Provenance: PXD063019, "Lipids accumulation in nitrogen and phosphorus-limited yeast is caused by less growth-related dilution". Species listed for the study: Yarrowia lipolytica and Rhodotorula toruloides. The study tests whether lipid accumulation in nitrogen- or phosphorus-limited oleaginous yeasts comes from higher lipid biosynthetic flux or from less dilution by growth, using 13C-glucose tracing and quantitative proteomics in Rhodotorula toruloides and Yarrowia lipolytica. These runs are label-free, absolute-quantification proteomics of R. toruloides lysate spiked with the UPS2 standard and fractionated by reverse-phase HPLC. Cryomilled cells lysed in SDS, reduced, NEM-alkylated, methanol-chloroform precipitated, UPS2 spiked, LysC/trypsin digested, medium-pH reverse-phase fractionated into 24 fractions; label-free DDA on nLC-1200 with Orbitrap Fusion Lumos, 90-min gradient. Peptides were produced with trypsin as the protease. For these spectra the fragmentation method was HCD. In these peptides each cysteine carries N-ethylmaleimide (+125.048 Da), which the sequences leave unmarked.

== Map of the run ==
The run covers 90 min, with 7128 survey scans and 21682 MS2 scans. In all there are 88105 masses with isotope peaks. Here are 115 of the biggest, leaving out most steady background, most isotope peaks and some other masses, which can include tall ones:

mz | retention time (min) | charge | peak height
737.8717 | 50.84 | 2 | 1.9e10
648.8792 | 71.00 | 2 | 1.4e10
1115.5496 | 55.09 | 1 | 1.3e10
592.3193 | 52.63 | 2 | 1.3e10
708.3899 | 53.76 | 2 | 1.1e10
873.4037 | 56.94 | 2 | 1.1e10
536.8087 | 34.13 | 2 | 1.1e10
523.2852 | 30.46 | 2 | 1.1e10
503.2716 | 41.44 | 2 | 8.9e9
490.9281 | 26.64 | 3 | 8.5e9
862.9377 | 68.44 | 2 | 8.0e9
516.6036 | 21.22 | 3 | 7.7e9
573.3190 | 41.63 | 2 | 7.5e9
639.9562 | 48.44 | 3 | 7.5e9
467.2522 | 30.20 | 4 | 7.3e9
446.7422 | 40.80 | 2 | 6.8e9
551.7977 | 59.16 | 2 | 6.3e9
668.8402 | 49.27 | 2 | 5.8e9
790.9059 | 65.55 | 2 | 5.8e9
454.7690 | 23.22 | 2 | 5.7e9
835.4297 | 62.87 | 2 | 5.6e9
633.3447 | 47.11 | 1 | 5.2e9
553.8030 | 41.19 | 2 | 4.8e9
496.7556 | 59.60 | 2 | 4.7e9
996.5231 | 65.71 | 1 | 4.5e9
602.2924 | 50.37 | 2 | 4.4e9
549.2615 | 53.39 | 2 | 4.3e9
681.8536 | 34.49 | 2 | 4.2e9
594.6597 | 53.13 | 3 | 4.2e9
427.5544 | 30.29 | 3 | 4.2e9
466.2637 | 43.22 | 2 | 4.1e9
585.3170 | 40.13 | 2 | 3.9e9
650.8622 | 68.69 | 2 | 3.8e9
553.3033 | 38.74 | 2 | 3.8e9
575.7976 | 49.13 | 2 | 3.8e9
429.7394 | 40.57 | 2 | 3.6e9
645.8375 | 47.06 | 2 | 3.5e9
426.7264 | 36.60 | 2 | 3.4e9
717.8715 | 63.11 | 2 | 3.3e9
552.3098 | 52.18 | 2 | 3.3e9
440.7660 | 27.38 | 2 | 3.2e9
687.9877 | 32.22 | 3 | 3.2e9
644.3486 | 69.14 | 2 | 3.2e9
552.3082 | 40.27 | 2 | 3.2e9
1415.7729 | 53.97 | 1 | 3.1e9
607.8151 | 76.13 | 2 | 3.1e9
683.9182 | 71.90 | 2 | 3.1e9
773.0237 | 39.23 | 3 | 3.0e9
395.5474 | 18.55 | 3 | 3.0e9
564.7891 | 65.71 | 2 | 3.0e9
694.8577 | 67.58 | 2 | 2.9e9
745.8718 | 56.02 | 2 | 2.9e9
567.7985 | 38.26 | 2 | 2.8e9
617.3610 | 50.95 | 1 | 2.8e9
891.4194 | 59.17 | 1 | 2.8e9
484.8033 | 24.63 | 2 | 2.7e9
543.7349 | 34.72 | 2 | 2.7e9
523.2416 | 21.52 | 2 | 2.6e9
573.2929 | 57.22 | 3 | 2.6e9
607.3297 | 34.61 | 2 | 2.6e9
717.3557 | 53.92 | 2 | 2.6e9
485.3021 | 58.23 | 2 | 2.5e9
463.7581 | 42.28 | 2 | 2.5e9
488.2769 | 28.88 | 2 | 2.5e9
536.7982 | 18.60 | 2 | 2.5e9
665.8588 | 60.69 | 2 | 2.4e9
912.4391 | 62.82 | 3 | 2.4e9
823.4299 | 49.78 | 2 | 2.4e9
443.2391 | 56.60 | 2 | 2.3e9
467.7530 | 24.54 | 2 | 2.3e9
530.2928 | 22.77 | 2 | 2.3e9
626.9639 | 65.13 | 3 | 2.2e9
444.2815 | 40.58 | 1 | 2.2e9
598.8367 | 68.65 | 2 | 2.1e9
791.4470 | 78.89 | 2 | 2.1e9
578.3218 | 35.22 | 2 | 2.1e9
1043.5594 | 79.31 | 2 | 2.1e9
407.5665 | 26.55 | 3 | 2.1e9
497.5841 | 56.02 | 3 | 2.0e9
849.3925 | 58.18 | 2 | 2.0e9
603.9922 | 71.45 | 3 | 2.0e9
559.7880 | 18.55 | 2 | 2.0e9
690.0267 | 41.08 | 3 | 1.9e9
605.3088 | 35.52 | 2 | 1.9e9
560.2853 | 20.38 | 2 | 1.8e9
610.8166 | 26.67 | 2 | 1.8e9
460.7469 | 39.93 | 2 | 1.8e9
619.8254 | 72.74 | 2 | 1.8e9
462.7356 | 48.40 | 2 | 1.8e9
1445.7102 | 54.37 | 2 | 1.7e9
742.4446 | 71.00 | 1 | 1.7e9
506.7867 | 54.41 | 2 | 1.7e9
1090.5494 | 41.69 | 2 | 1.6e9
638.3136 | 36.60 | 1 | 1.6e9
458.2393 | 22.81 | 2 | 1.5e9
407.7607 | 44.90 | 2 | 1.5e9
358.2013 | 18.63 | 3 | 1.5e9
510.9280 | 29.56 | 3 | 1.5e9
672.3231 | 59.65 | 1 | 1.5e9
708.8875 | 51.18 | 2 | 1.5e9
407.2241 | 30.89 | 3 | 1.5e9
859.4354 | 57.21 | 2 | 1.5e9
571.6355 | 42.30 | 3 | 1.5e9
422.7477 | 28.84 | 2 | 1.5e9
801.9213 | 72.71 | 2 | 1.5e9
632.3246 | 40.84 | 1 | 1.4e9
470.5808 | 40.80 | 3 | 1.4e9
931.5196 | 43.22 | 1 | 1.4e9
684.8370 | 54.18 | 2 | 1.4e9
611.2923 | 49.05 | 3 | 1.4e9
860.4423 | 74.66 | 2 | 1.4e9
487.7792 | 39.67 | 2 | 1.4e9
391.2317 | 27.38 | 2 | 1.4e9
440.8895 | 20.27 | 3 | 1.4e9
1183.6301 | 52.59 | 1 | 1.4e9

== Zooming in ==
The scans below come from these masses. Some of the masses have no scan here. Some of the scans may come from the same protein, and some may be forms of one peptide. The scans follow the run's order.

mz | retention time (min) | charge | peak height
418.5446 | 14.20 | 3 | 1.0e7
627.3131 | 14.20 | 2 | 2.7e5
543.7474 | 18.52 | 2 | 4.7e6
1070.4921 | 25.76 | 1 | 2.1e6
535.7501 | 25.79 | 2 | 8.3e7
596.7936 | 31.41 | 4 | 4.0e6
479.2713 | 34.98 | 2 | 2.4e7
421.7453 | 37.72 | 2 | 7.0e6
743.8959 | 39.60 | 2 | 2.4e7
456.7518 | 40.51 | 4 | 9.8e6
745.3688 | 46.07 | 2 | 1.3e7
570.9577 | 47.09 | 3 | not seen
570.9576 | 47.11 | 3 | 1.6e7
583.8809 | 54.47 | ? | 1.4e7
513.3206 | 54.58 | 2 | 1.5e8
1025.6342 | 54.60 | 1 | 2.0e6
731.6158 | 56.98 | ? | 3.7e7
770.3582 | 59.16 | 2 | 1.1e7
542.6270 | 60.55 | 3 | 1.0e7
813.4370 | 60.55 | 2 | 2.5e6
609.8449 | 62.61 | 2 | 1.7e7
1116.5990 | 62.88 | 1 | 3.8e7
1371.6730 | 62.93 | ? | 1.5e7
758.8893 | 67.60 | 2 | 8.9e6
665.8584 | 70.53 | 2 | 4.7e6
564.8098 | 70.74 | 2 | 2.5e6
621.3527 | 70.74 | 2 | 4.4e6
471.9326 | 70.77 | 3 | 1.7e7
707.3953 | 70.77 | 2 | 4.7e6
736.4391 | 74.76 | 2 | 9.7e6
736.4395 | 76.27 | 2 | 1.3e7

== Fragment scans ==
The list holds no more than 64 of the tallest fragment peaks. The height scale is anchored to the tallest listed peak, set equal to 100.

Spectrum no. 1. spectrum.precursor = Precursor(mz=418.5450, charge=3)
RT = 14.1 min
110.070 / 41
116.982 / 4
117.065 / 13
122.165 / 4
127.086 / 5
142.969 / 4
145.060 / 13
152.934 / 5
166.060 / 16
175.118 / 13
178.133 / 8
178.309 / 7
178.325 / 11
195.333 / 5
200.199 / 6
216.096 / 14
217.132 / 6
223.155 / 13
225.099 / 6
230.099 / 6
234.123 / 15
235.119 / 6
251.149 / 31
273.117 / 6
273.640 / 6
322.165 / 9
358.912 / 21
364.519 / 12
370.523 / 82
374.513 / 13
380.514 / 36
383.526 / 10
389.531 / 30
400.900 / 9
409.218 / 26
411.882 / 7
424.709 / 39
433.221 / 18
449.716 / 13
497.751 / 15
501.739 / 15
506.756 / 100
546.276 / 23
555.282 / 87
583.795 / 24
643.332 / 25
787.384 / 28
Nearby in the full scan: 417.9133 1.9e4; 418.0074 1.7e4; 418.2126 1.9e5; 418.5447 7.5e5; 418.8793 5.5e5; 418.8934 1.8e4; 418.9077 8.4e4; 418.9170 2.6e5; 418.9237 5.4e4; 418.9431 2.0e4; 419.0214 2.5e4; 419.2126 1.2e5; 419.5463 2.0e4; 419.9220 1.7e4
Hits:
1. LHSQGSPHSFR as its M+1 isotope, probability 0.99
Source protein: RHTO0S08e00496g1_1 (RHTO0S_08e00496g, A0A061B8Y1)
Peak labels: {"175.118": "y1", "409.218": "y3", "546.276": "y4", "273.640": "y4++", "643.332": "y5", "322.165": "y5++", "787.384": "y7", "501.739": "y9++", "380.514": "y10+++", "251.149": "b2", "449.716": "y8-NH3++", "223.155": "a2", "273.117": "internal SQG", "110.070": "immonium H"}

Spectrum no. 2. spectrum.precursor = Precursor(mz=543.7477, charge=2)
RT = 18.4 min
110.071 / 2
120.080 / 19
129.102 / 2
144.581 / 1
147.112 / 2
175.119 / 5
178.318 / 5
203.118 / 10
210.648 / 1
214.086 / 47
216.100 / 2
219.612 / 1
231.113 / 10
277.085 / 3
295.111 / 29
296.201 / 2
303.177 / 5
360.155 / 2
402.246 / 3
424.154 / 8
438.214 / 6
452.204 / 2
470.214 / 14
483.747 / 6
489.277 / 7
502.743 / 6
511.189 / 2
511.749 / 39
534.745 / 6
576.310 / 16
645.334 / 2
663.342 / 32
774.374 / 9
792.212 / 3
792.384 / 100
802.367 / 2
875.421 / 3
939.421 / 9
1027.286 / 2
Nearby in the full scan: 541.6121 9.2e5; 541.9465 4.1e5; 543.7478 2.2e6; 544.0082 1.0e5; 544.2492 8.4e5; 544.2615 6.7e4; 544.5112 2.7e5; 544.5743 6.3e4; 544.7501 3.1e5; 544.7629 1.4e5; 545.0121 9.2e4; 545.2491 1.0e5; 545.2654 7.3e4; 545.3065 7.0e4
Hits:
1. FM(ox)ESSSVQR, probability 0.99
Source protein: Prefoldin subunit 3 (RHTO0S_19e00914g, A0A061BKZ2)
Peak labels: {"175.119": "y1", "303.177": "y2", "402.246": "y3", "489.277": "y4", "576.310": "y5", "663.342": "y6", "792.384": "y7", "939.421": "y8", "470.214": "y8++", "295.111": "b2", "424.154": "b3", "511.189": "b4", "645.334": "y6-H2O", "774.374": "y7-H2O", "875.421": "y8-CH4SO", "438.214": "y8-CH4SO++", "231.113": "b2-CH4SO", "360.155": "b3-CH4SO", "511.749": "precursor-CH4SO++", "534.745": "precursor-H2O++", "277.085": "internal M(ox)E", "120.080": "immonium F"}

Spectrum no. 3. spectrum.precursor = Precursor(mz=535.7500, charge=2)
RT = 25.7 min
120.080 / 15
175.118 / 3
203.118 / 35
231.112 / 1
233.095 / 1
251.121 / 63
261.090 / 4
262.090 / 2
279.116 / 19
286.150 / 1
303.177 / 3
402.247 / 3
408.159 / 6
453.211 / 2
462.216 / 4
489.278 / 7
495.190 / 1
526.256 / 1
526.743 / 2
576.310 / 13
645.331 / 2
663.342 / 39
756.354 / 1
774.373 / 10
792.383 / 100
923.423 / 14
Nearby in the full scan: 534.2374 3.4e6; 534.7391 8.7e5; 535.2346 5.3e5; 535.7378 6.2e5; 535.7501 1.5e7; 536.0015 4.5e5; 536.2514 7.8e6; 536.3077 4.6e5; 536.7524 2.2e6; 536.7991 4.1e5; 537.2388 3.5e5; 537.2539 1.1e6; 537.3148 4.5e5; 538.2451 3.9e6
Compared with scan 2, this peptide measures about 16.00 Da lighter. Shared peaks include that scan's y1, y2, y3, y4, y5, y6 and y7. Shifted by that mass, divided by the ion's charge: that scan's b2 to 279.116, b3 to 408.159, b4 to 495.190, y8 to 923.423, y8++ to 462.216.
Hits:
1. FMESSSVQR, probability 0.99
Source protein: Prefoldin subunit 3 (RHTO0S_19e00914g, A0A061BKZ2)
Peak labels: {"175.118": "y1", "303.177": "y2", "402.247": "y3", "489.278": "y4", "576.310": "y5", "663.342": "y6", "792.383": "y7", "923.423": "y8", "462.216": "y8++", "279.116": "b2", "408.159": "b3", "495.190": "b4", "286.150": "y2-NH3", "645.331": "y6-H2O", "774.373": "y7-H2O", "453.211": "y8-H2O++", "251.121": "a2", "526.743": "precursor-H2O++", "233.095": "internal ME-CO", "261.090": "internal ME", "120.080": "immonium F"}

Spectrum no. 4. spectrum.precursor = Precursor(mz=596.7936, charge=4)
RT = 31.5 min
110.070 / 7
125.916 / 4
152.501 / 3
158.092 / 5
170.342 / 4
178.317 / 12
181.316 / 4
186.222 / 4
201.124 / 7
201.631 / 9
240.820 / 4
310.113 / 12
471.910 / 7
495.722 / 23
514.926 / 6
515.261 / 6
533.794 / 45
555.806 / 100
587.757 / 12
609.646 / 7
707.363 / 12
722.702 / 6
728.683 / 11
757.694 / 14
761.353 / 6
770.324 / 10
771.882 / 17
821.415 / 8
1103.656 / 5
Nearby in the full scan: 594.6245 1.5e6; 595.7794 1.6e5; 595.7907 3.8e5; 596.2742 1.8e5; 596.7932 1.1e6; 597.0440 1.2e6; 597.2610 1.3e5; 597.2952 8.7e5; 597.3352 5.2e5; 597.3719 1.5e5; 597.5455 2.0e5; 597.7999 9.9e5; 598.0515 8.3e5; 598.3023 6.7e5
Hits:
1. LSNDQNAVEGEDLAGRPTDARR, probability 0.90
Source protein: Major facilitator superfamily domain-containing protein (AAT19DRAFT_11249, A0A2S9ZXL2)
Peak labels: {"201.631": "y3++", "707.363": "y13++", "471.910": "y13+++", "771.882": "y14++", "514.926": "y14+++", "821.415": "y15++", "609.646": "y17+++", "728.683": "y20+++", "757.694": "y21+++", "201.124": "b2", "158.092": "y1-NH3", "515.261": "y14+++ iso1"}

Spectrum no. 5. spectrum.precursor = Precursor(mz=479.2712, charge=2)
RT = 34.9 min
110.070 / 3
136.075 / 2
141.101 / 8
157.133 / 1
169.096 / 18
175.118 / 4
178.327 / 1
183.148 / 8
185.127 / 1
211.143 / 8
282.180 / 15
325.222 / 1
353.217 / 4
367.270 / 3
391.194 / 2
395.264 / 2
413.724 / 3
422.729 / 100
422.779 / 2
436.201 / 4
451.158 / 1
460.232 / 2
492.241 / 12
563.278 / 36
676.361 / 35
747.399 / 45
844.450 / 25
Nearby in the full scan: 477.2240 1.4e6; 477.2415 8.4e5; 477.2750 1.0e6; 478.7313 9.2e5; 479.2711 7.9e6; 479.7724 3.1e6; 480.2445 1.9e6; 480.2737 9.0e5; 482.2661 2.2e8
Hits:
1. IPAIATSER, probability 0.99
Source protein: Phosphatidic acid phosphatase type 2/haloperoxidase domain-containing protein (FGENESH: predicted gene_3.297, A0A0K3CBR4)
Peak labels: {"175.118": "y1", "391.194": "y3", "492.241": "y4", "563.278": "y5", "676.361": "y6", "747.399": "y7", "844.450": "y8", "422.729": "y8++", "211.143": "b2", "282.180": "b3", "395.264": "b4", "413.724": "y8-H2O++", "183.148": "a2", "367.270": "a4", "141.101": "internal PA-CO", "157.133": "internal AI-CO", "169.096": "internal PA", "185.127": "internal AI", "353.217": "internal PAIA"}

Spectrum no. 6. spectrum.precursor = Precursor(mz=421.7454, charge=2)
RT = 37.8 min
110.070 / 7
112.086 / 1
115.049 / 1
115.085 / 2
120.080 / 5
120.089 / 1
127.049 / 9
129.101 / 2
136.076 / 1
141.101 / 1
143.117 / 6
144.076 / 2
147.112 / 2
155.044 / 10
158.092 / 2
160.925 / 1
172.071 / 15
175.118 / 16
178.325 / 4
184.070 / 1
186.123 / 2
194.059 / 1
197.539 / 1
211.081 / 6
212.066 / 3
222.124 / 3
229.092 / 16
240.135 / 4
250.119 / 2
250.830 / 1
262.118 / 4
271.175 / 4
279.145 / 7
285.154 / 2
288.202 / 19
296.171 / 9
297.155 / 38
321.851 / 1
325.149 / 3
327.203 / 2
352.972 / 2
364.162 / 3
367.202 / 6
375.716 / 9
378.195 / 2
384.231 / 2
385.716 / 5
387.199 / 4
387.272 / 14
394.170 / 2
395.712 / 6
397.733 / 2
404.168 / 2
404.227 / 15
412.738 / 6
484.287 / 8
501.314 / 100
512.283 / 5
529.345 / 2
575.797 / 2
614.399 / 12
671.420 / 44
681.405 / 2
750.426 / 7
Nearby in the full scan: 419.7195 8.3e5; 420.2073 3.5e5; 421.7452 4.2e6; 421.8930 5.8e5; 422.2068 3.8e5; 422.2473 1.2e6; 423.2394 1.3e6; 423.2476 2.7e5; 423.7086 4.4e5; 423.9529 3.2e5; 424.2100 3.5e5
Hits:
1. GNGINVLR, probability 0.99
Source protein: BY PROTMAP: gi|472586953|gb|EMS24452.1| mitochondrial carrier protein [Rhodosporidium toruloides NP11] gi|647394863|emb|CDR36097.1| RHTO0S01e14202g1_1 [Rhodosporidium toruloides] (FGENESH: predicted gene_9.147, A0A0K3CKH7)
Peak labels: {"175.118": "y1", "288.202": "y2", "387.272": "y3", "501.314": "y4", "614.399": "y5", "671.420": "y6", "172.071": "b2", "229.092": "b3", "158.092": "y1-NH3", "271.175": "y2-NH3", "484.287": "y4-NH3", "155.044": "b2-NH3", "211.081": "b3-H2O", "212.066": "b3-NH3", "325.149": "b4-NH3", "144.076": "a2", "412.738": "precursor-H2O++", "285.154": "internal NGI", "327.203": "internal INV", "112.086": "immonium R-NH3"}

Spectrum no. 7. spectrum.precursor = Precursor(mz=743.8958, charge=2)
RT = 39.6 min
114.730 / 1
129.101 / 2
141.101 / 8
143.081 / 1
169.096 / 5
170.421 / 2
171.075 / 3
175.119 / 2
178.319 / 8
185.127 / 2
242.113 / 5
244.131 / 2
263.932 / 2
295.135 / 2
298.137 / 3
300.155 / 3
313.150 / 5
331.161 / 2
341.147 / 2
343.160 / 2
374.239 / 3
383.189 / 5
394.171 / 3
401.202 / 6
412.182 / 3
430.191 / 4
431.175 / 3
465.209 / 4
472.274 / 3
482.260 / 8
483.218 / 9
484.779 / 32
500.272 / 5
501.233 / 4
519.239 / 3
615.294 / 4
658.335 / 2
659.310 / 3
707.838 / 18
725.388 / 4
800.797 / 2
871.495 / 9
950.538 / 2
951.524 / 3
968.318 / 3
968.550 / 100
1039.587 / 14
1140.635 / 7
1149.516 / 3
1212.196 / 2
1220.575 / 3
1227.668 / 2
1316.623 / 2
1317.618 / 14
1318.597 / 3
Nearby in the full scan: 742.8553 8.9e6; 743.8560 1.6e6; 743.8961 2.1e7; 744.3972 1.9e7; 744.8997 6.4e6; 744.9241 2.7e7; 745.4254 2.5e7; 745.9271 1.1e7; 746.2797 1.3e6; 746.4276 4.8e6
Hits:
1. ASTSTAPPTATLVNR, probability 0.90
Source protein: CNH domain-containing protein (AAT19DRAFT_16176, A0A2T0A5Y1)
Peak labels: {"175.119": "y1", "871.495": "y8", "968.550": "y9", "484.779": "y9++", "1039.587": "y10", "1140.635": "y11", "1227.668": "y12", "519.239": "b6", "950.538": "y9-H2O", "951.524": "y9-NH3", "242.113": "b3-H2O", "430.191": "b5-H2O", "501.233": "b6-H2O", "141.101": "internal AP-CO", "169.096": "internal AP"}

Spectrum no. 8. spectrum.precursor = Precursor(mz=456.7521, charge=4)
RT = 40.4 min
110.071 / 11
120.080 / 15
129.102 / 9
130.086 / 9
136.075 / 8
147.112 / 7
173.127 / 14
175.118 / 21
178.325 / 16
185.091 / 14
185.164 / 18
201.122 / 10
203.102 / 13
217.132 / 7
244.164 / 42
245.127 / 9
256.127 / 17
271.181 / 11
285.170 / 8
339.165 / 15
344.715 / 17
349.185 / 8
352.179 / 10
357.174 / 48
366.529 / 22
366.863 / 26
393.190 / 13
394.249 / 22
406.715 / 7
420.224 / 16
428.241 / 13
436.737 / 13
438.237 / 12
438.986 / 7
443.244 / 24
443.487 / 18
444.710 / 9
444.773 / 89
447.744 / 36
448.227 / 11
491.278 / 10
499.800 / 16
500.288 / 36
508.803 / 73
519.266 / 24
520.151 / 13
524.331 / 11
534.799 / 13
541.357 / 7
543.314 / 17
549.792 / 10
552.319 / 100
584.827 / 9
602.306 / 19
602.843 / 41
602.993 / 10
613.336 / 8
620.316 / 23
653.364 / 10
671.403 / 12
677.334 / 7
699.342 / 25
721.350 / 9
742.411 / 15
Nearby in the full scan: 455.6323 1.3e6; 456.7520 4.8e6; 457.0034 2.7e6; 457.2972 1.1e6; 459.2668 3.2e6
Hits:
1. QRYATTSQTVFPLRR, probability 0.99
Source protein: aspartyl aminopeptidase (FGENESH: predicted gene_9.382, A0A0K3CL40)
Peak labels: {"175.118": "y1", "541.357": "y4", "271.181": "y4++", "344.715": "y5++", "394.249": "y6++", "444.773": "y7++", "508.803": "y8++", "552.319": "y9++", "602.843": "y10++", "653.364": "y11++", "285.170": "b2", "448.227": "b3", "519.266": "b4", "620.316": "b5", "721.350": "b6", "524.331": "y4-NH3", "671.403": "y5-NH3", "499.800": "y8-H2O++", "500.288": "y8-NH3++", "543.314": "y9-H2O++", "602.306": "b5-H2O", "352.179": "b6-H2O++", "173.127": "internal TV-CO", "185.091": "internal TT-H2O", "201.122": "internal TV", "203.102": "internal TT", "217.132": "internal FP-CO", "245.127": "internal FP", "120.080": "immonium F", "136.075": "immonium Y"}

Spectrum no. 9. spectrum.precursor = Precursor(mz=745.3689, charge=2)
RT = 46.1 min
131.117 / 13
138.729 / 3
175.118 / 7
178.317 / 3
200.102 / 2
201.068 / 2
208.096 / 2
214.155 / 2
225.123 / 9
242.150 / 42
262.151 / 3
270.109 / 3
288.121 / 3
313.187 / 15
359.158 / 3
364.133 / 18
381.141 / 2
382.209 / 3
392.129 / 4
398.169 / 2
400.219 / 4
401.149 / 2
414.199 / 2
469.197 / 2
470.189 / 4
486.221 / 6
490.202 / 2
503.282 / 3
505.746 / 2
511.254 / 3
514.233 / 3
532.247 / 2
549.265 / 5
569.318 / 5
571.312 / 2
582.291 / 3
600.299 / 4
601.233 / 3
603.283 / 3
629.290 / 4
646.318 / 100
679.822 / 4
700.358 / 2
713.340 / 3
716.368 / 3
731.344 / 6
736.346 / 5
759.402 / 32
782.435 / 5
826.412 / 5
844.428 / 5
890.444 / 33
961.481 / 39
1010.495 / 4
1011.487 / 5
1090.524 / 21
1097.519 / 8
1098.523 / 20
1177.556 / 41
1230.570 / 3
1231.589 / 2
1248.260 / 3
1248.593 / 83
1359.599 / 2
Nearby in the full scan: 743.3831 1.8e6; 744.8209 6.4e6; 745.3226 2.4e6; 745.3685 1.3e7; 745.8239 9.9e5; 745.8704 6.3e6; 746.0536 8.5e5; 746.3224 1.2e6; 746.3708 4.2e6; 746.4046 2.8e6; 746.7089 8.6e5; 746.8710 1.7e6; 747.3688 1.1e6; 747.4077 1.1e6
Hits:
1. LQASEAMLPGSTER, probability 0.99
Source protein: BY PROTMAP: gi|472588468|gb|EMS25940.1| poly(RC)-binding protein 2/3/4 [Rhodosporidium toruloides NP11] gi|647396260|emb|CDR38284.1| RHTO0S03e07580g1_1 [Rhodosporidium toruloides] (FGENESH: predicted gene_1.556, A0A0K3C869)
Peak labels: {"175.118": "y1", "549.265": "y5", "646.318": "y6", "759.402": "y7", "890.444": "y8", "961.481": "y9", "1090.524": "y10", "1177.556": "y11", "1248.593": "y12", "242.150": "b2", "313.187": "b3", "400.219": "b4", "600.299": "b6", "731.344": "b7", "844.428": "b8", "629.290": "y6-NH3", "679.822": "y13-H2O++", "225.123": "b2-NH3", "382.209": "b4-H2O", "511.254": "b5-H2O", "582.291": "b6-H2O", "826.412": "b8-H2O", "214.155": "a2", "200.102": "internal QA", "270.109": "internal ASE-H2O", "288.121": "internal ASE", "359.158": "internal ASEA"}

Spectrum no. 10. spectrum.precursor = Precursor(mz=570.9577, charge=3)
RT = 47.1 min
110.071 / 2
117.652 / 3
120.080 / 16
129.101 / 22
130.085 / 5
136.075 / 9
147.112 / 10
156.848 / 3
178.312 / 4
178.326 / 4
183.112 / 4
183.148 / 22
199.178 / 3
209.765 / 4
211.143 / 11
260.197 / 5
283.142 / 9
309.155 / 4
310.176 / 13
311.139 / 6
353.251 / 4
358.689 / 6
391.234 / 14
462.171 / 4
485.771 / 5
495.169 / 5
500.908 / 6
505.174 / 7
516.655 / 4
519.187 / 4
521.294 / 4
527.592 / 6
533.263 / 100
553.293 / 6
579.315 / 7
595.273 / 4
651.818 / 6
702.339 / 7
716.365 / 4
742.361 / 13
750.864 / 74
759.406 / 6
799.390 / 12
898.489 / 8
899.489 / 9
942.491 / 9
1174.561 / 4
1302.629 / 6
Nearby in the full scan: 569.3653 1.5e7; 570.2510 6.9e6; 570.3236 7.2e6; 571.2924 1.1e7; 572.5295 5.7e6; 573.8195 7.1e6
Hits:
1. LPPTQNGWTHSTPFK, probability 0.99
Source protein: Phenazine biosynthesis PhzC/PhzF family protein (FGENESH: predicted gene_5.157, A0A0K3CHR1)
Peak labels: {"147.112": "y1", "391.234": "y3", "579.315": "y5", "716.365": "y6", "358.689": "y6++", "1174.561": "y10", "1302.629": "y11", "651.818": "y11++", "702.339": "y12++", "750.864": "y13++", "500.908": "y13+++", "799.390": "y14++", "533.263": "y14+++", "211.143": "b2", "129.101": "y1-H2O", "130.085": "y1-NH3", "742.361": "y13-NH3++", "183.148": "a2", "110.071": "immonium H", "120.080": "immonium F"}

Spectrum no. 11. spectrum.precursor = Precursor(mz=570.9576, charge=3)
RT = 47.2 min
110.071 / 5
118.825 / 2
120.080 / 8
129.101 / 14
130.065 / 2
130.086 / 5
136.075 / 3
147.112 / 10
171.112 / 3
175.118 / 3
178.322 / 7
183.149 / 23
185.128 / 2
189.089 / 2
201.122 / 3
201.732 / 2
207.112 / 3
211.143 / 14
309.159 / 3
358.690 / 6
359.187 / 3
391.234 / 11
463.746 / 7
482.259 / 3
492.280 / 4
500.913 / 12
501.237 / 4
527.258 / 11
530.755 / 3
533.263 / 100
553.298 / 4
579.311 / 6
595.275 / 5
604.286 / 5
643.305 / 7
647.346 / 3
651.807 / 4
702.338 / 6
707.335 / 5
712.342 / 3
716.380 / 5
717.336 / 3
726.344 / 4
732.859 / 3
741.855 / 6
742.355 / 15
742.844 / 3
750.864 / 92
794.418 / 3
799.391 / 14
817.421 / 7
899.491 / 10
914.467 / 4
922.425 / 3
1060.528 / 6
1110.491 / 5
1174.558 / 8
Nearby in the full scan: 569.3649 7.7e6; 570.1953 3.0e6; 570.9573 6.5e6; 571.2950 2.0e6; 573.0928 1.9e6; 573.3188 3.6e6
The same precursor as scan 10 and at about the same time. Recurring here: that scan's y6++, y10, y11++, y12++, y13++, y13+++, y14++ and y14+++.
Hits:
1. LPPTQNGWTHSTPFK, probability 0.99
Source protein: Phenazine biosynthesis PhzC/PhzF family protein (FGENESH: predicted gene_5.157, A0A0K3CHR1)
Peak labels: {"147.112": "y1", "391.234": "y3", "492.280": "y4", "579.311": "y5", "716.380": "y6", "358.690": "y6++", "817.421": "y7", "1060.528": "y9", "530.755": "y9++", "1174.558": "y10", "651.807": "y11++", "702.338": "y12++", "750.864": "y13++", "500.913": "y13+++", "799.391": "y14++", "533.263": "y14+++", "211.143": "b2", "129.101": "y1-H2O", "130.086": "y1-NH3", "643.305": "y11-NH3++", "741.855": "y13-H2O++", "742.355": "y13-NH3++", "183.149": "a2", "110.071": "immonium H", "120.080": "immonium F"}

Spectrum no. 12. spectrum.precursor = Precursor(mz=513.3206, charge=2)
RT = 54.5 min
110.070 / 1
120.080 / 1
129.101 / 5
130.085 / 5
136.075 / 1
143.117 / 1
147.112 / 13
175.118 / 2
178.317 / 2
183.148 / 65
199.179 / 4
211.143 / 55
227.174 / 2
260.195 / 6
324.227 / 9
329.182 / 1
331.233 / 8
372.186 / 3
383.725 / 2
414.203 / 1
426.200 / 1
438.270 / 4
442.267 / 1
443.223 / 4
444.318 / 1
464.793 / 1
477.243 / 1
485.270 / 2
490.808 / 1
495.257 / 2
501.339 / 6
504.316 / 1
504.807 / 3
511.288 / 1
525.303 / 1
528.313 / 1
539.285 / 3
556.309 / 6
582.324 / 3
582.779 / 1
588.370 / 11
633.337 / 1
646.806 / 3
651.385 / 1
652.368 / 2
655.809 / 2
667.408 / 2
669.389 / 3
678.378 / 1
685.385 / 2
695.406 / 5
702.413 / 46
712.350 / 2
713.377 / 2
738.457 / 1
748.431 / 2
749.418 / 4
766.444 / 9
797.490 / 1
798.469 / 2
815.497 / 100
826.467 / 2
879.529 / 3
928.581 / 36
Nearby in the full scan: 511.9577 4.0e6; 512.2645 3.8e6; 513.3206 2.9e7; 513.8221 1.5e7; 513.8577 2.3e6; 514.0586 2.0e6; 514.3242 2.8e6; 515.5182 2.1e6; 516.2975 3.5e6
Hits:
1. PLINSGIAIK, probability 0.99
Source protein: aspartyl aminopeptidase (FGENESH: predicted gene_9.382, A0A0K3CL40)
Peak labels: {"147.112": "y1", "260.195": "y2", "331.233": "y3", "444.318": "y4", "501.339": "y5", "588.370": "y6", "702.413": "y7", "815.497": "y8", "928.581": "y9", "464.793": "y9++", "211.143": "b2", "324.227": "b3", "438.270": "b4", "525.303": "b5", "582.324": "b6", "695.406": "b7", "766.444": "b8", "879.529": "b9", "129.101": "y1-H2O", "130.085": "y1-NH3", "685.385": "y7-NH3", "797.490": "y8-H2O", "798.469": "y8-NH3", "678.378": "b7-NH3", "748.431": "b8-H2O", "749.418": "b8-NH3", "183.148": "a2", "667.408": "a7", "504.316": "precursor-H2O++", "504.807": "precursor-NH3++", "199.179": "internal LI-CO", "227.174": "internal LI", "329.182": "internal SGIA", "372.186": "internal INSG"}

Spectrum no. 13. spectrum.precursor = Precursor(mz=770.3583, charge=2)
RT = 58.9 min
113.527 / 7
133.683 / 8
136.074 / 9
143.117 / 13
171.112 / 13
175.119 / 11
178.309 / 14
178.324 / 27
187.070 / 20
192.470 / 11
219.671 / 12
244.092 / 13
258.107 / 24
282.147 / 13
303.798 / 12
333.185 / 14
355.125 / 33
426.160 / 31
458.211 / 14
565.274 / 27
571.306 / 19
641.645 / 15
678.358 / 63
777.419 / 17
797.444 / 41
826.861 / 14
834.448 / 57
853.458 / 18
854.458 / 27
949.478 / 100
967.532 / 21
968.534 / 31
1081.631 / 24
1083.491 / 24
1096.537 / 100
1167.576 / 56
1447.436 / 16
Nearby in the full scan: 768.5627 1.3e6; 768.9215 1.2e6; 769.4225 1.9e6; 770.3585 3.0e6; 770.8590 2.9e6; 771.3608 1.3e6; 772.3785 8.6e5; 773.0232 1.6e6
Hits:
1. EGGEAFDGVIMTSAR, probability 0.99
Source protein: Tetrapyrrole biosynthesis, uroporphyrinogen III synthase (AAT19DRAFT_10515, A0A2S9ZYZ0)
Peak labels: {"175.119": "y1", "333.185": "y3", "565.274": "y5", "678.358": "y6", "777.419": "y7", "834.448": "y8", "949.478": "y9", "1096.537": "y10", "1167.576": "y11", "187.070": "b2", "244.092": "b3", "355.125": "b4-H2O", "426.160": "b5-H2O", "258.107": "internal GEA"}

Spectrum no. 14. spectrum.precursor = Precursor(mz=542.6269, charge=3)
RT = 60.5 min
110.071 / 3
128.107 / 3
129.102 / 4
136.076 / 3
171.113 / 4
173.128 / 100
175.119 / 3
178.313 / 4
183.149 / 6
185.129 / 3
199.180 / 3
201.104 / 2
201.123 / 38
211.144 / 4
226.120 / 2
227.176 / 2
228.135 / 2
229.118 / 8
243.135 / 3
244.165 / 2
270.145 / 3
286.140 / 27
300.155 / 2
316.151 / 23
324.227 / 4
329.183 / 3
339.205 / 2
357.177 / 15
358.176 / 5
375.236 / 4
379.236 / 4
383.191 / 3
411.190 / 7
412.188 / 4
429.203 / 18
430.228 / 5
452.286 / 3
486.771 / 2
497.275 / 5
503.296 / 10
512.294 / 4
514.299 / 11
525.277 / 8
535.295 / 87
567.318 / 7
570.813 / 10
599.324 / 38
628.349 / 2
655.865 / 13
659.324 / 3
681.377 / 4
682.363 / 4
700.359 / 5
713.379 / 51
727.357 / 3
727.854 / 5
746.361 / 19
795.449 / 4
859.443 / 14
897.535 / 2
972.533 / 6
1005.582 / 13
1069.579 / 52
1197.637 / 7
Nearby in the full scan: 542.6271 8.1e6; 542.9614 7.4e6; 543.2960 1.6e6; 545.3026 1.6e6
Hits:
1. TVDIGAPILSM(ox)HSIR, probability 0.99
Source protein: aspartyl aminopeptidase (FGENESH: predicted gene_9.382, A0A0K3CL40)
Peak labels: {"175.119": "y1", "375.236": "y3", "512.294": "y4", "659.324": "y5", "746.361": "y6", "859.443": "y7", "430.228": "y7++", "972.533": "y8", "486.771": "y8++", "1069.579": "y9", "535.295": "y9++", "570.813": "y10++", "1197.637": "y11", "599.324": "y11++", "655.865": "y12++", "713.379": "y13++", "201.123": "b2", "316.151": "b3", "682.363": "y6-CH4SO", "795.449": "y7-CH4SO", "1005.582": "y9-CH4SO", "503.296": "y9-CH4SO++", "681.377": "y13-CH4SO++", "173.128": "a2", "171.113": "internal IG", "183.149": "internal PI-CO", "199.180": "internal IL-CO", "211.144": "internal PI", "226.120": "internal GAP", "227.176": "internal IL", "229.118": "internal DI", "286.140": "internal DIG", "324.227": "internal PIL", "339.205": "internal IGAP", "357.177": "internal DIGA", "110.071": "immonium H"}

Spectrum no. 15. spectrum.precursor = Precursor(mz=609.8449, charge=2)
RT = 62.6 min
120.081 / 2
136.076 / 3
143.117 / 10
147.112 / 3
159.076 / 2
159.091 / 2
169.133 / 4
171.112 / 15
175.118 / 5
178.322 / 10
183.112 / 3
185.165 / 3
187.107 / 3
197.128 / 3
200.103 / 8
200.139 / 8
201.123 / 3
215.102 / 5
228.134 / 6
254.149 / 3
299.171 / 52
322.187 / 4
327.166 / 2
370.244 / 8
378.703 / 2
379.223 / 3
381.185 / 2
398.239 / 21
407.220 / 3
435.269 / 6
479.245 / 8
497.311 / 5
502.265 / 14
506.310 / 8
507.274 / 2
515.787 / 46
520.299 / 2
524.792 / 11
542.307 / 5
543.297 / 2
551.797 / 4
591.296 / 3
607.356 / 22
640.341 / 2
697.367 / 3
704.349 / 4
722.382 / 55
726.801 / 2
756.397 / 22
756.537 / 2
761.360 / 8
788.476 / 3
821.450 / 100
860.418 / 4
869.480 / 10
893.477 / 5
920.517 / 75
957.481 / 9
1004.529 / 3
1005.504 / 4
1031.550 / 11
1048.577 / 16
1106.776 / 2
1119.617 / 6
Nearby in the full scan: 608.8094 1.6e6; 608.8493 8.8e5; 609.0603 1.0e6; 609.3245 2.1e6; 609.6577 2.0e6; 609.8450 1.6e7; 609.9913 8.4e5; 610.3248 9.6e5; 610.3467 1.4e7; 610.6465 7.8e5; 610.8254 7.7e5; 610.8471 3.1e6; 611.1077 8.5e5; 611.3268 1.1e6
Hits:
1. VAQVVDTALFR, probability 0.99
Source protein: CNH domain-containing protein (AAT19DRAFT_16176, A0A2T0A5Y1)
Peak labels: {"175.118": "y1", "322.187": "y2", "435.269": "y3", "506.310": "y4", "607.356": "y5", "722.382": "y6", "821.450": "y7", "920.517": "y8", "1048.577": "y9", "524.792": "y9++", "1119.617": "y10", "171.112": "b2", "299.171": "b3", "398.239": "b4", "497.311": "b5", "1031.550": "y9-NH3", "515.787": "y9-H2O++", "551.797": "y10-NH3++", "143.117": "a2", "370.244": "a4", "187.107": "internal VD-CO", "200.103": "internal AQ", "200.139": "internal QV-CO", "215.102": "internal VD", "228.134": "internal QV", "120.081": "immonium F"}
Probable second peptide in the scan: RTGNIVDIPVGPDM(ox)LGR/3 at m/z 609.32, with b5 542.307, b7 756.397, y7 761.360, b8 869.480, y9 957.481

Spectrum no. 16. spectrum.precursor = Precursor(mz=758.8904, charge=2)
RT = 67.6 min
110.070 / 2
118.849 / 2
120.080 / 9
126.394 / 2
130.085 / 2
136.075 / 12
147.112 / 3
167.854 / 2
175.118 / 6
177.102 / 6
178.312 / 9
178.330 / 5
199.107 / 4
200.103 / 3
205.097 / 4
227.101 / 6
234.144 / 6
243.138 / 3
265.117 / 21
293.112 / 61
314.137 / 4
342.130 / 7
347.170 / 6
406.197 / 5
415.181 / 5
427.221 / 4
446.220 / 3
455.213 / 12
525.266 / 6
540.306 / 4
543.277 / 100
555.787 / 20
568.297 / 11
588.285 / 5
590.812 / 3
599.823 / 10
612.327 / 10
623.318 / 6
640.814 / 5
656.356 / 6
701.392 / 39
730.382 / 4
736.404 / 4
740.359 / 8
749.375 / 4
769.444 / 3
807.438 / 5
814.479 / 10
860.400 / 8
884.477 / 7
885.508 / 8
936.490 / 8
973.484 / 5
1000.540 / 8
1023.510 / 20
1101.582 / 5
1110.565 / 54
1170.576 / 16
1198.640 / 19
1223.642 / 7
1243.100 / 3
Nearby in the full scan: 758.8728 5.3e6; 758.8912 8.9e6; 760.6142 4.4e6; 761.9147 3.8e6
Hits:
1. GFNPTDALPLSASAR, probability 0.99
Source protein: BY PROTMAP: gi|472582083|gb|EMS19785.1| protein kinase IKS1 [Rhodosporidium toruloides NP11] (FGENESH: predicted gene_10.267, A0A0K3CIS7)
Peak labels: {"175.118": "y1", "701.392": "y7", "814.479": "y8", "885.508": "y9", "1000.540": "y10", "1101.582": "y11", "1198.640": "y12", "599.823": "y12++", "730.382": "y14++", "205.097": "b2", "590.812": "y12-H2O++", "177.102": "a2", "120.080": "immonium F"}
Probable second peptide in the scan: YEIPEDLIPPDSK/2 at m/z 758.38, with y1 147.112, y2 234.144, b2 293.112, b3 406.197, y4 446.220, y5 543.277, y6 656.356, y7 769.444, b7 860.400, b8 973.484, y10 1110.565, y11 1223.642

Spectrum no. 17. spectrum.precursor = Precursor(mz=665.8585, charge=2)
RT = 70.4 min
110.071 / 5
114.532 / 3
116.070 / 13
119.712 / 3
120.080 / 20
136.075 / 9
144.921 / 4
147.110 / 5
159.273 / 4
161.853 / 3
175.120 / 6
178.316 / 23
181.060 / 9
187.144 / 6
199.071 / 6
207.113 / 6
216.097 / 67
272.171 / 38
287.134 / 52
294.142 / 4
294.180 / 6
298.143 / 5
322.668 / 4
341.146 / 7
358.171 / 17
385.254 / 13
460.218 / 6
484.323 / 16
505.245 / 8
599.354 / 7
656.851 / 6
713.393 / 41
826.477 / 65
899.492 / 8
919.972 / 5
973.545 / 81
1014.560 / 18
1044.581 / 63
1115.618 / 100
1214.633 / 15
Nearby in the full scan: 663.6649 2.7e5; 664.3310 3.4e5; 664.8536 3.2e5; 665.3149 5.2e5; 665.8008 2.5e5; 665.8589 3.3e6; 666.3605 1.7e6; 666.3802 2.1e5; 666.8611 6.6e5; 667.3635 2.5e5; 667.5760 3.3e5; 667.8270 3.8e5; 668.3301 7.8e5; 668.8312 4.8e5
Hits:
1. SQAAFLNDVLPR, probability 0.99
Source protein: Proteophosphoglycan 5 (AAT19DRAFT_9483, A0A2T0A2B0)
Peak labels: {"175.120": "y1", "272.171": "y2", "385.254": "y3", "484.323": "y4", "599.354": "y5", "713.393": "y6", "826.477": "y7", "973.545": "y8", "1044.581": "y9", "1115.618": "y10", "216.097": "b2", "287.134": "b3", "358.171": "b4", "505.245": "b5", "199.071": "b2-NH3", "341.146": "b4-NH3", "656.851": "precursor-H2O++", "120.080": "immonium F"}

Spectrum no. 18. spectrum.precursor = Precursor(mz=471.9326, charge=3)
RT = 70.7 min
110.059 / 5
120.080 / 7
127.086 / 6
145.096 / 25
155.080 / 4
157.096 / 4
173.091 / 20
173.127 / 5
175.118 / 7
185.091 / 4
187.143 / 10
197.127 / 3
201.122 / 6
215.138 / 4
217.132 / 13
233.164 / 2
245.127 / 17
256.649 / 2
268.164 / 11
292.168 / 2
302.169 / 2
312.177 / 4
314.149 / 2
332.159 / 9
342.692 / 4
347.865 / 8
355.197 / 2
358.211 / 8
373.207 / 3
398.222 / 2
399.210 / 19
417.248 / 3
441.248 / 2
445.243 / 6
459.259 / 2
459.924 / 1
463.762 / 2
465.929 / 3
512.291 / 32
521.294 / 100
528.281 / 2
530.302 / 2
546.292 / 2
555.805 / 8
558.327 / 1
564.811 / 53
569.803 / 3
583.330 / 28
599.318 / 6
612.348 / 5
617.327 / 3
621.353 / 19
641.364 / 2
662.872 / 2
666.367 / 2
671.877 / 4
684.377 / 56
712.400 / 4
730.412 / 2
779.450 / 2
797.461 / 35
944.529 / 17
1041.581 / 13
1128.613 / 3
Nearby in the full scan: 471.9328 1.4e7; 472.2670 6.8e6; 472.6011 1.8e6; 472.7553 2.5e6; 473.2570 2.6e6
Hits:
1. ATLSPFLTALSHR, probability 0.99
Source protein: FGENESH: predicted gene_2.654 protein (FGENESH: predicted gene_2.654, A0A0K3C7E4)
Peak labels: {"175.118": "y1", "312.177": "y2", "399.210": "y3", "512.291": "y4", "256.649": "y4++", "583.330": "y5", "292.168": "y5++", "684.377": "y6", "342.692": "y6++", "797.461": "y7", "944.529": "y8", "1041.581": "y9", "521.294": "y9++", "1128.613": "y10", "564.811": "y10++", "621.353": "y11++", "671.877": "y12++", "173.091": "b2", "373.207": "b4", "617.327": "b6", "730.412": "b7", "666.367": "y6-H2O", "779.450": "y7-H2O", "463.762": "y8-H2O++", "555.805": "y10-H2O++", "612.348": "y11-H2O++", "662.872": "y12-H2O++", "155.080": "b2-H2O", "268.164": "b3-H2O", "355.197": "b4-H2O", "599.318": "b6-H2O", "712.400": "b7-H2O", "145.096": "a2", "465.929": "precursor-H2O+++", "157.096": "internal SP-CO", "173.127": "internal LS-CO", "185.091": "internal SP", "187.143": "internal TL-CO", "197.127": "internal TL-H2O", "201.122": "internal LS", "215.138": "internal TL", "217.132": "internal PF-CO", "245.127": "internal PF", "302.169": "internal TLS", "314.149": "internal SPF-H2O", "332.159": "internal SPF", "358.211": "internal PFL", "445.243": "internal LSPF", "459.259": "internal PFLT", "120.080": "immonium F"}

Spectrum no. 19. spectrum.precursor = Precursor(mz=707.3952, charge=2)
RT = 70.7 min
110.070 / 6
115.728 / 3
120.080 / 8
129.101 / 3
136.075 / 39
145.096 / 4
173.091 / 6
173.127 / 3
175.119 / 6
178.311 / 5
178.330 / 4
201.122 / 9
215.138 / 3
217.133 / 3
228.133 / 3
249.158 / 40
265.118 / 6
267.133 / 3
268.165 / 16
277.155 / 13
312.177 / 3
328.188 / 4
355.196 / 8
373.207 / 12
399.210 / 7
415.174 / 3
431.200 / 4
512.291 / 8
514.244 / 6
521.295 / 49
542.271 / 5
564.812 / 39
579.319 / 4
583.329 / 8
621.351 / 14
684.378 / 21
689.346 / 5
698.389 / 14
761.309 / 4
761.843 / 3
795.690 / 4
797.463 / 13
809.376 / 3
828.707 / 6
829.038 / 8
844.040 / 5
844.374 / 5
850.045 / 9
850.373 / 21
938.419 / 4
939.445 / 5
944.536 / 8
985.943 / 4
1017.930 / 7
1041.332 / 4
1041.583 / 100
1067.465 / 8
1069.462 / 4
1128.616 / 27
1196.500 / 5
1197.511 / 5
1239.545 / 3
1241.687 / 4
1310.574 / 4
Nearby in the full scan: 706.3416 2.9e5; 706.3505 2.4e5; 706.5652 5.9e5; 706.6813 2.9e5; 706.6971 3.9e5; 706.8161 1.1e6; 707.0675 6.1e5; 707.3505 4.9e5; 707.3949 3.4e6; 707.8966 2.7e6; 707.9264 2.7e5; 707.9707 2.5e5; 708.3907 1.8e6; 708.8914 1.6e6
Same neutral mass as scan 18, at another charge and at about the same time. The peaks in common include that scan's y6, y7, y8, y9, y9++, y10, y10++ and y11++.
Hits:
1. ATLSPFLTALSHR, probability 0.99
Source protein: FGENESH: predicted gene_2.654 protein (FGENESH: predicted gene_2.654, A0A0K3C7E4)
Peak labels: {"175.119": "y1", "312.177": "y2", "399.210": "y3", "512.291": "y4", "583.329": "y5", "684.378": "y6", "797.463": "y7", "944.536": "y8", "1041.583": "y9", "521.295": "y9++", "1128.616": "y10", "564.812": "y10++", "1241.687": "y11", "621.351": "y11++", "173.091": "b2", "373.207": "b4", "268.165": "b3-H2O", "355.196": "b4-H2O", "145.096": "a2", "698.389": "precursor-H2O++", "173.127": "internal LS-CO", "201.122": "internal LS", "215.138": "internal TL", "110.070": "immonium H", "120.080": "immonium F"}

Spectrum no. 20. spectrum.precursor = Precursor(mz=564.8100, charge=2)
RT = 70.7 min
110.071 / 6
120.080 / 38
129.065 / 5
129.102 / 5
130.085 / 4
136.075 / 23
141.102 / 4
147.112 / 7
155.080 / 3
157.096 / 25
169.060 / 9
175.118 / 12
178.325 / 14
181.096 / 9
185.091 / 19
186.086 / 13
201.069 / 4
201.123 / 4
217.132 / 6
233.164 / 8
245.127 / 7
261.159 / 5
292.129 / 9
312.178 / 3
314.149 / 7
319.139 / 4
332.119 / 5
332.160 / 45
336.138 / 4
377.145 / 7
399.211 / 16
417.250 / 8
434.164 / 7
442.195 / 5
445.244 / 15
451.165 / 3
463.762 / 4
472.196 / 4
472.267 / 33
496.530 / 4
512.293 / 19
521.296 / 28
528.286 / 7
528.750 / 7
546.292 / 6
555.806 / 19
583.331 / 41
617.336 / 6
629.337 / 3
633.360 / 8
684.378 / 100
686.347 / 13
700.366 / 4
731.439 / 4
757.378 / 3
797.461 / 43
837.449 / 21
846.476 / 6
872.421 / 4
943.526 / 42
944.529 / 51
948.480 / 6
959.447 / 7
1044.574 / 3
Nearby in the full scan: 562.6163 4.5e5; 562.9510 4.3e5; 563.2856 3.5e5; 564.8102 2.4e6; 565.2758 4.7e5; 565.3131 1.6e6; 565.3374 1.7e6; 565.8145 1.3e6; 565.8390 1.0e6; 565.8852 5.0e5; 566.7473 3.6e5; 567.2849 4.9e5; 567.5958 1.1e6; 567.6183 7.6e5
Compared with scan 19, the neutral mass is about 285.17 Da lighter. Recurring here: that scan's y2, y3, y4, y5, y6, y7, y8 and y9++.
Hits:
1. SPFLTALSHR, probability 0.99
Source protein: FGENESH: predicted gene_2.654 protein (FGENESH: predicted gene_2.654, A0A0K3C7E4)
Peak labels: {"175.118": "y1", "312.178": "y2", "399.211": "y3", "512.293": "y4", "583.331": "y5", "684.378": "y6", "797.461": "y7", "944.529": "y8", "521.296": "y9++", "185.091": "b2", "332.160": "b3", "445.244": "b4", "546.292": "b5", "463.762": "y8-H2O++", "314.149": "b3-H2O", "528.286": "b5-H2O", "157.096": "a2", "417.250": "a4", "555.806": "precursor-H2O++", "201.123": "internal LS", "217.132": "internal PF-CO", "233.164": "internal FL-CO", "245.127": "internal PF", "261.159": "internal FL", "110.071": "immonium H", "120.080": "immonium F"}

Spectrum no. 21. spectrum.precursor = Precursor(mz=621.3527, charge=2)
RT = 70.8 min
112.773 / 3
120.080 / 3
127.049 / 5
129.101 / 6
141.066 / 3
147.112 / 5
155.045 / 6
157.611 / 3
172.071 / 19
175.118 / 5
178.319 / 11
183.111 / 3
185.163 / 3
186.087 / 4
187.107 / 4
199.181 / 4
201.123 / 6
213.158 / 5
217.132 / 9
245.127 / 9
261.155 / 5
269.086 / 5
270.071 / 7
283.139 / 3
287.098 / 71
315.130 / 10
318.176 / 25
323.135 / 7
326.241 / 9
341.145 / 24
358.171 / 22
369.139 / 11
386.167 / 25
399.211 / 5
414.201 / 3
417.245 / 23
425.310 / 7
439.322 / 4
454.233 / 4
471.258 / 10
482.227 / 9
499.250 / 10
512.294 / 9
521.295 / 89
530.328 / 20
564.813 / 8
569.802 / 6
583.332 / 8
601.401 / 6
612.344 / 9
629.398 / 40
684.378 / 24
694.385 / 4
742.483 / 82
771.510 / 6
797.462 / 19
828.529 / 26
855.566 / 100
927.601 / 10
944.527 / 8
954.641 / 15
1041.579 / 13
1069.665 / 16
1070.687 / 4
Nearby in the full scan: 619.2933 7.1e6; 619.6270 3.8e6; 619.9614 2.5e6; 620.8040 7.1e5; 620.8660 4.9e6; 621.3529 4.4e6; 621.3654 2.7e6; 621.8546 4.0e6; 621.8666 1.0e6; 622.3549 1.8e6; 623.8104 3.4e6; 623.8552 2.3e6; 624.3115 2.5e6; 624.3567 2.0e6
Relative to scan 20, the neutral mass is about 113.09 Da heavier. The two peak together, so the shorter may have broken off the longer in the ion source. Shared peaks include scan 20's y1, y3, y4, y5, y6, y7, y8 and y9++.
Hits:
1. LSPFLTALSHR, probability 0.99
Source protein: FGENESH: predicted gene_2.654 protein (FGENESH: predicted gene_2.654, A0A0K3C7E4)
Peak labels: {"175.118": "y1", "399.211": "y3", "512.294": "y4", "583.332": "y5", "684.378": "y6", "797.462": "y7", "944.527": "y8", "1041.579": "y9", "521.295": "y9++", "564.813": "y10++", "201.123": "b2", "183.111": "b2-H2O", "612.344": "precursor-H2O++", "120.080": "immonium F"}

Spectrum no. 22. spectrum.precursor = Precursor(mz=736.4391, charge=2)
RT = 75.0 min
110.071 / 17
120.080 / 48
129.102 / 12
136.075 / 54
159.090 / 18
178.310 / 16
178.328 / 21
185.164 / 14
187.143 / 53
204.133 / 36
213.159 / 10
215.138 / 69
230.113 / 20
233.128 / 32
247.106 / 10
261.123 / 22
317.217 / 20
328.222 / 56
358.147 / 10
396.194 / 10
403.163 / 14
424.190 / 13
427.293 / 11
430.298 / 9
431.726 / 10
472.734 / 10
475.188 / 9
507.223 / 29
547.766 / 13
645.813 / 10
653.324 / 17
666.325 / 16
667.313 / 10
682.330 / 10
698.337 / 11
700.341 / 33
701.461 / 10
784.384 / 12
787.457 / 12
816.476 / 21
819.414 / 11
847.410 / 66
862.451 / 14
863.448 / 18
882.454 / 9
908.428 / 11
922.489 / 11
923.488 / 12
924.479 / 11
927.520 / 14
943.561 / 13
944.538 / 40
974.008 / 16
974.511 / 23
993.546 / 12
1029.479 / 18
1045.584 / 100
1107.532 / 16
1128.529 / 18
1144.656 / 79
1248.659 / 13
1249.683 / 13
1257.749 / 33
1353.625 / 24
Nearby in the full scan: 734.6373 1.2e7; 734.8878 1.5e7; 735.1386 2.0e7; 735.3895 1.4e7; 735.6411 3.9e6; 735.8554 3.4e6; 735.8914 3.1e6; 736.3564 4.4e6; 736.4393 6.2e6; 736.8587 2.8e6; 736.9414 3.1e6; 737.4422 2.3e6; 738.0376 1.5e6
Hits:
1. TLIVTQDASIIIGK, probability 0.99
Source protein: BY PROTMAP: gi|472588468|gb|EMS25940.1| poly(RC)-binding protein 2/3/4 [Rhodosporidium toruloides NP11] gi|647396260|emb|CDR38284.1| RHTO0S03e07580g1_1 [Rhodosporidium toruloides] (FGENESH: predicted gene_1.556, A0A0K3C869)
Peak labels: {"204.133": "y2", "317.217": "y3", "430.298": "y4", "701.461": "y7", "816.476": "y8", "944.538": "y9", "1045.584": "y10", "1144.656": "y11", "1257.749": "y12", "215.138": "b2", "328.222": "b3", "427.293": "b4", "129.102": "y1-H2O", "927.520": "y9-NH3", "187.143": "a2"}

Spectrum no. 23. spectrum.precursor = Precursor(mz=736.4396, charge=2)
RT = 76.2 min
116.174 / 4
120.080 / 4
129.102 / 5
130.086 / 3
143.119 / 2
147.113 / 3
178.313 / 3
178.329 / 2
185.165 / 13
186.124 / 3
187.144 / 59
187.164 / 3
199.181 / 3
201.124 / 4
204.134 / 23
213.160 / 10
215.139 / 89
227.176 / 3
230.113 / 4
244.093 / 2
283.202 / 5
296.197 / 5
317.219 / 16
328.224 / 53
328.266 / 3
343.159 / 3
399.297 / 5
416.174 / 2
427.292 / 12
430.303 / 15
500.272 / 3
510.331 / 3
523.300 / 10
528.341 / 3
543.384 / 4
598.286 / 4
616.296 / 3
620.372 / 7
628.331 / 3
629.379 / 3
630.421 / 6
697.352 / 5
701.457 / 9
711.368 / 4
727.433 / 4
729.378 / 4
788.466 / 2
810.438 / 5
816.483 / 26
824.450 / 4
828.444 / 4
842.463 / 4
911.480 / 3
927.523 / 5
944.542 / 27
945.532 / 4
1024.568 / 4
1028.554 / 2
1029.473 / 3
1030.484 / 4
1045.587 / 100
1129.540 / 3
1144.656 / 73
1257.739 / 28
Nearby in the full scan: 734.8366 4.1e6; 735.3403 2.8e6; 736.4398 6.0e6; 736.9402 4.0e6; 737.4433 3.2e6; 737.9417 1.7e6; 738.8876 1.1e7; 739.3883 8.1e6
Same precursor as scan 22. Shared peaks include scan 22's y3, y4, y7, y8, y9, y10, y11 and y12.
Hits:
1. TLIVTQDASIIIGK, probability 0.99
Source protein: BY PROTMAP: gi|472588468|gb|EMS25940.1| poly(RC)-binding protein 2/3/4 [Rhodosporidium toruloides NP11] gi|647396260|emb|CDR38284.1| RHTO0S03e07580g1_1 [Rhodosporidium toruloides] (FGENESH: predicted gene_1.556, A0A0K3C869)
Peak labels: {"147.113": "y1", "204.134": "y2", "317.219": "y3", "430.303": "y4", "543.384": "y5", "630.421": "y6", "701.457": "y7", "816.483": "y8", "944.542": "y9", "1045.587": "y10", "523.300": "y10++", "1144.656": "y11", "1257.739": "y12", "629.379": "y12++", "215.139": "b2", "328.224": "b3", "427.292": "b4", "528.341": "b5", "842.463": "b8", "129.102": "y1-H2O", "130.086": "y1-NH3", "186.124": "y2-H2O", "927.523": "y9-NH3", "1028.554": "y10-NH3", "620.372": "y12-H2O++", "510.331": "b5-H2O", "824.450": "b8-H2O", "911.480": "b9-H2O", "1024.568": "b10-H2O", "187.144": "a2", "399.297": "a4", "727.433": "precursor-H2O++", "185.165": "internal IV-CO", "199.181": "internal LI-CO", "201.124": "internal VT", "213.160": "internal IV", "227.176": "internal LI", "230.113": "internal TQ", "244.093": "internal QD"}

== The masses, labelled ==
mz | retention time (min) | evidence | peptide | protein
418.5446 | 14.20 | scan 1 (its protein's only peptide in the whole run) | LHSQGSPHSFR as its M+1 isotope | RHTO0S08e00496g1_1 (A0A061B8Y1) (rests on one peptide)
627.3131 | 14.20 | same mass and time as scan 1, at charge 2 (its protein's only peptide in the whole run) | LHSQGSPHSFR as its M+1 isotope | RHTO0S08e00496g1_1 (A0A061B8Y1) (rests on one peptide)
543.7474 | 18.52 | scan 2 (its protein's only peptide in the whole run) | FM(ox)ESSSVQR | Prefoldin subunit 3 (A0A061BKZ2) (rests on one peptide)
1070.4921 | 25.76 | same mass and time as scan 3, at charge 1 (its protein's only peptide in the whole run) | FMESSSVQR | Prefoldin subunit 3 (A0A061BKZ2) (rests on one peptide)
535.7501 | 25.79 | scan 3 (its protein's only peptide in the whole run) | FMESSSVQR | Prefoldin subunit 3 (A0A061BKZ2) (rests on one peptide)
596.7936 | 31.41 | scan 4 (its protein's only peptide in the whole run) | LSNDQNAVEGEDLAGRPTDARR | Major facilitator superfamily domain-containing protein (A0A2S9ZXL2) (rests on one peptide)
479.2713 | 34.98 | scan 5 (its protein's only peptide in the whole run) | IPAIATSER | Phosphatidic acid phosphatase type 2/haloperoxidase domain-containing protein (A0A0K3CBR4) (rests on one peptide)
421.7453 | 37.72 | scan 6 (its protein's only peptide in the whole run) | GNGINVLR | BY PROTMAP: gi|472586953|gb|EMS24452.1| mitochondrial carrier protein [Rhodosporidium toruloides NP11] gi|647394863|emb|CDR36097.1| RHTO0S01e14202g1_1 [Rhodosporidium toruloides] (A0A0K3CKH7) (rests on one peptide)
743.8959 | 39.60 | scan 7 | ASTSTAPPTATLVNR | CNH domain-containing protein (A0A2T0A5Y1)
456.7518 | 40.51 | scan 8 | QRYATTSQTVFPLRR | aspartyl aminopeptidase (A0A0K3CL40)
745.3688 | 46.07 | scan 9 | LQASEAMLPGSTER | BY PROTMAP: gi|472588468|gb|EMS25940.1| poly(RC)-binding protein 2/3/4 [Rhodosporidium toruloides NP11] gi|647396260|emb|CDR38284.1| RHTO0S03e07580g1_1 [Rhodosporidium toruloides] (A0A0K3C869)
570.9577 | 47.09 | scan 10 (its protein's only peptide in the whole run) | LPPTQNGWTHSTPFK | Phenazine biosynthesis PhzC/PhzF family protein (A0A0K3CHR1) (rests on one peptide)
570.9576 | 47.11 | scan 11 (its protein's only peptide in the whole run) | LPPTQNGWTHSTPFK | Phenazine biosynthesis PhzC/PhzF family protein (A0A0K3CHR1) (rests on one peptide)
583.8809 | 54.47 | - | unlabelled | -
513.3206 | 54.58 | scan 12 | PLINSGIAIK | aspartyl aminopeptidase (A0A0K3CL40)
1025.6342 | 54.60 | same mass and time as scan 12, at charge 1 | PLINSGIAIK | aspartyl aminopeptidase (A0A0K3CL40)
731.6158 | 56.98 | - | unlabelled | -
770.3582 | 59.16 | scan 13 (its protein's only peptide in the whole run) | EGGEAFDGVIMTSAR | Tetrapyrrole biosynthesis, uroporphyrinogen III synthase (A0A2S9ZYZ0) (rests on one peptide)
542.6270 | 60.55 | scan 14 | TVDIGAPILSM(ox)HSIR | aspartyl aminopeptidase (A0A0K3CL40)
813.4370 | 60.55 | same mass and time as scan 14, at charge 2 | TVDIGAPILSM(ox)HSIR | aspartyl aminopeptidase (A0A0K3CL40)
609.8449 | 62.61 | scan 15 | VAQVVDTALFR | CNH domain-containing protein (A0A2T0A5Y1)
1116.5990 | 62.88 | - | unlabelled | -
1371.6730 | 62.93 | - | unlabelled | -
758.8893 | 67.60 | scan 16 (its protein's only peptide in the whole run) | GFNPTDALPLSASAR | BY PROTMAP: gi|472582083|gb|EMS19785.1| protein kinase IKS1 [Rhodosporidium toruloides NP11] (A0A0K3CIS7) (rests on one peptide)
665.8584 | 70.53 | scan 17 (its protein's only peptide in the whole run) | SQAAFLNDVLPR | Proteophosphoglycan 5 (A0A2T0A2B0) (rests on one peptide)
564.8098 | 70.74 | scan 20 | SPFLTALSHR | FGENESH: predicted gene_2.654 protein (A0A0K3C7E4)
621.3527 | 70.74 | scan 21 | LSPFLTALSHR | FGENESH: predicted gene_2.654 protein (A0A0K3C7E4)
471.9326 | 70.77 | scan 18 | ATLSPFLTALSHR | FGENESH: predicted gene_2.654 protein (A0A0K3C7E4)
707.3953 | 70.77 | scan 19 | ATLSPFLTALSHR | FGENESH: predicted gene_2.654 protein (A0A0K3C7E4)
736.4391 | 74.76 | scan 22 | TLIVTQDASIIIGK | BY PROTMAP: gi|472588468|gb|EMS25940.1| poly(RC)-binding protein 2/3/4 [Rhodosporidium toruloides NP11] gi|647396260|emb|CDR38284.1| RHTO0S03e07580g1_1 [Rhodosporidium toruloides] (A0A0K3C869)
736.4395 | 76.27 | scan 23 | TLIVTQDASIIIGK | BY PROTMAP: gi|472588468|gb|EMS25940.1| poly(RC)-binding protein 2/3/4 [Rhodosporidium toruloides NP11] gi|647396260|emb|CDR38284.1| RHTO0S03e07580g1_1 [Rhodosporidium toruloides] (A0A0K3C869)

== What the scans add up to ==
- Scans 7 and 15: 2 peptides of CNH domain-containing protein (AAT19DRAFT_16176, A0A2T0A5Y1). These scans cover residues 48-62 and 733-743 of its 1133 residues.
- Scans 8, 12 and 14: 3 peptides of aspartyl aminopeptidase (FGENESH: predicted gene_9.382, A0A0K3CL40). These scans cover residues 386-395, 400-414 and 449-463 of its 496 residues.
- Scans 9, 22 and 23: 2 peptides of BY PROTMAP: gi|472588468|gb|EMS25940.1| poly(RC)-binding protein 2/3/4 [Rhodosporidium toruloides NP11] gi|647396260|emb|CDR38284.1| RHTO0S03e07580g1_1 [Rhodosporidium toruloides] (FGENESH: predicted gene_1.556, A0A0K3C869). These scans cover residues 106-119 and 218-231 of its 379 residues.
- Scans 18, 19, 20 and 21: 3 peptides of FGENESH: predicted gene_2.654 protein (FGENESH: predicted gene_2.654, A0A0K3C7E4). These scans cover residues 684-696 of its 1198 residues.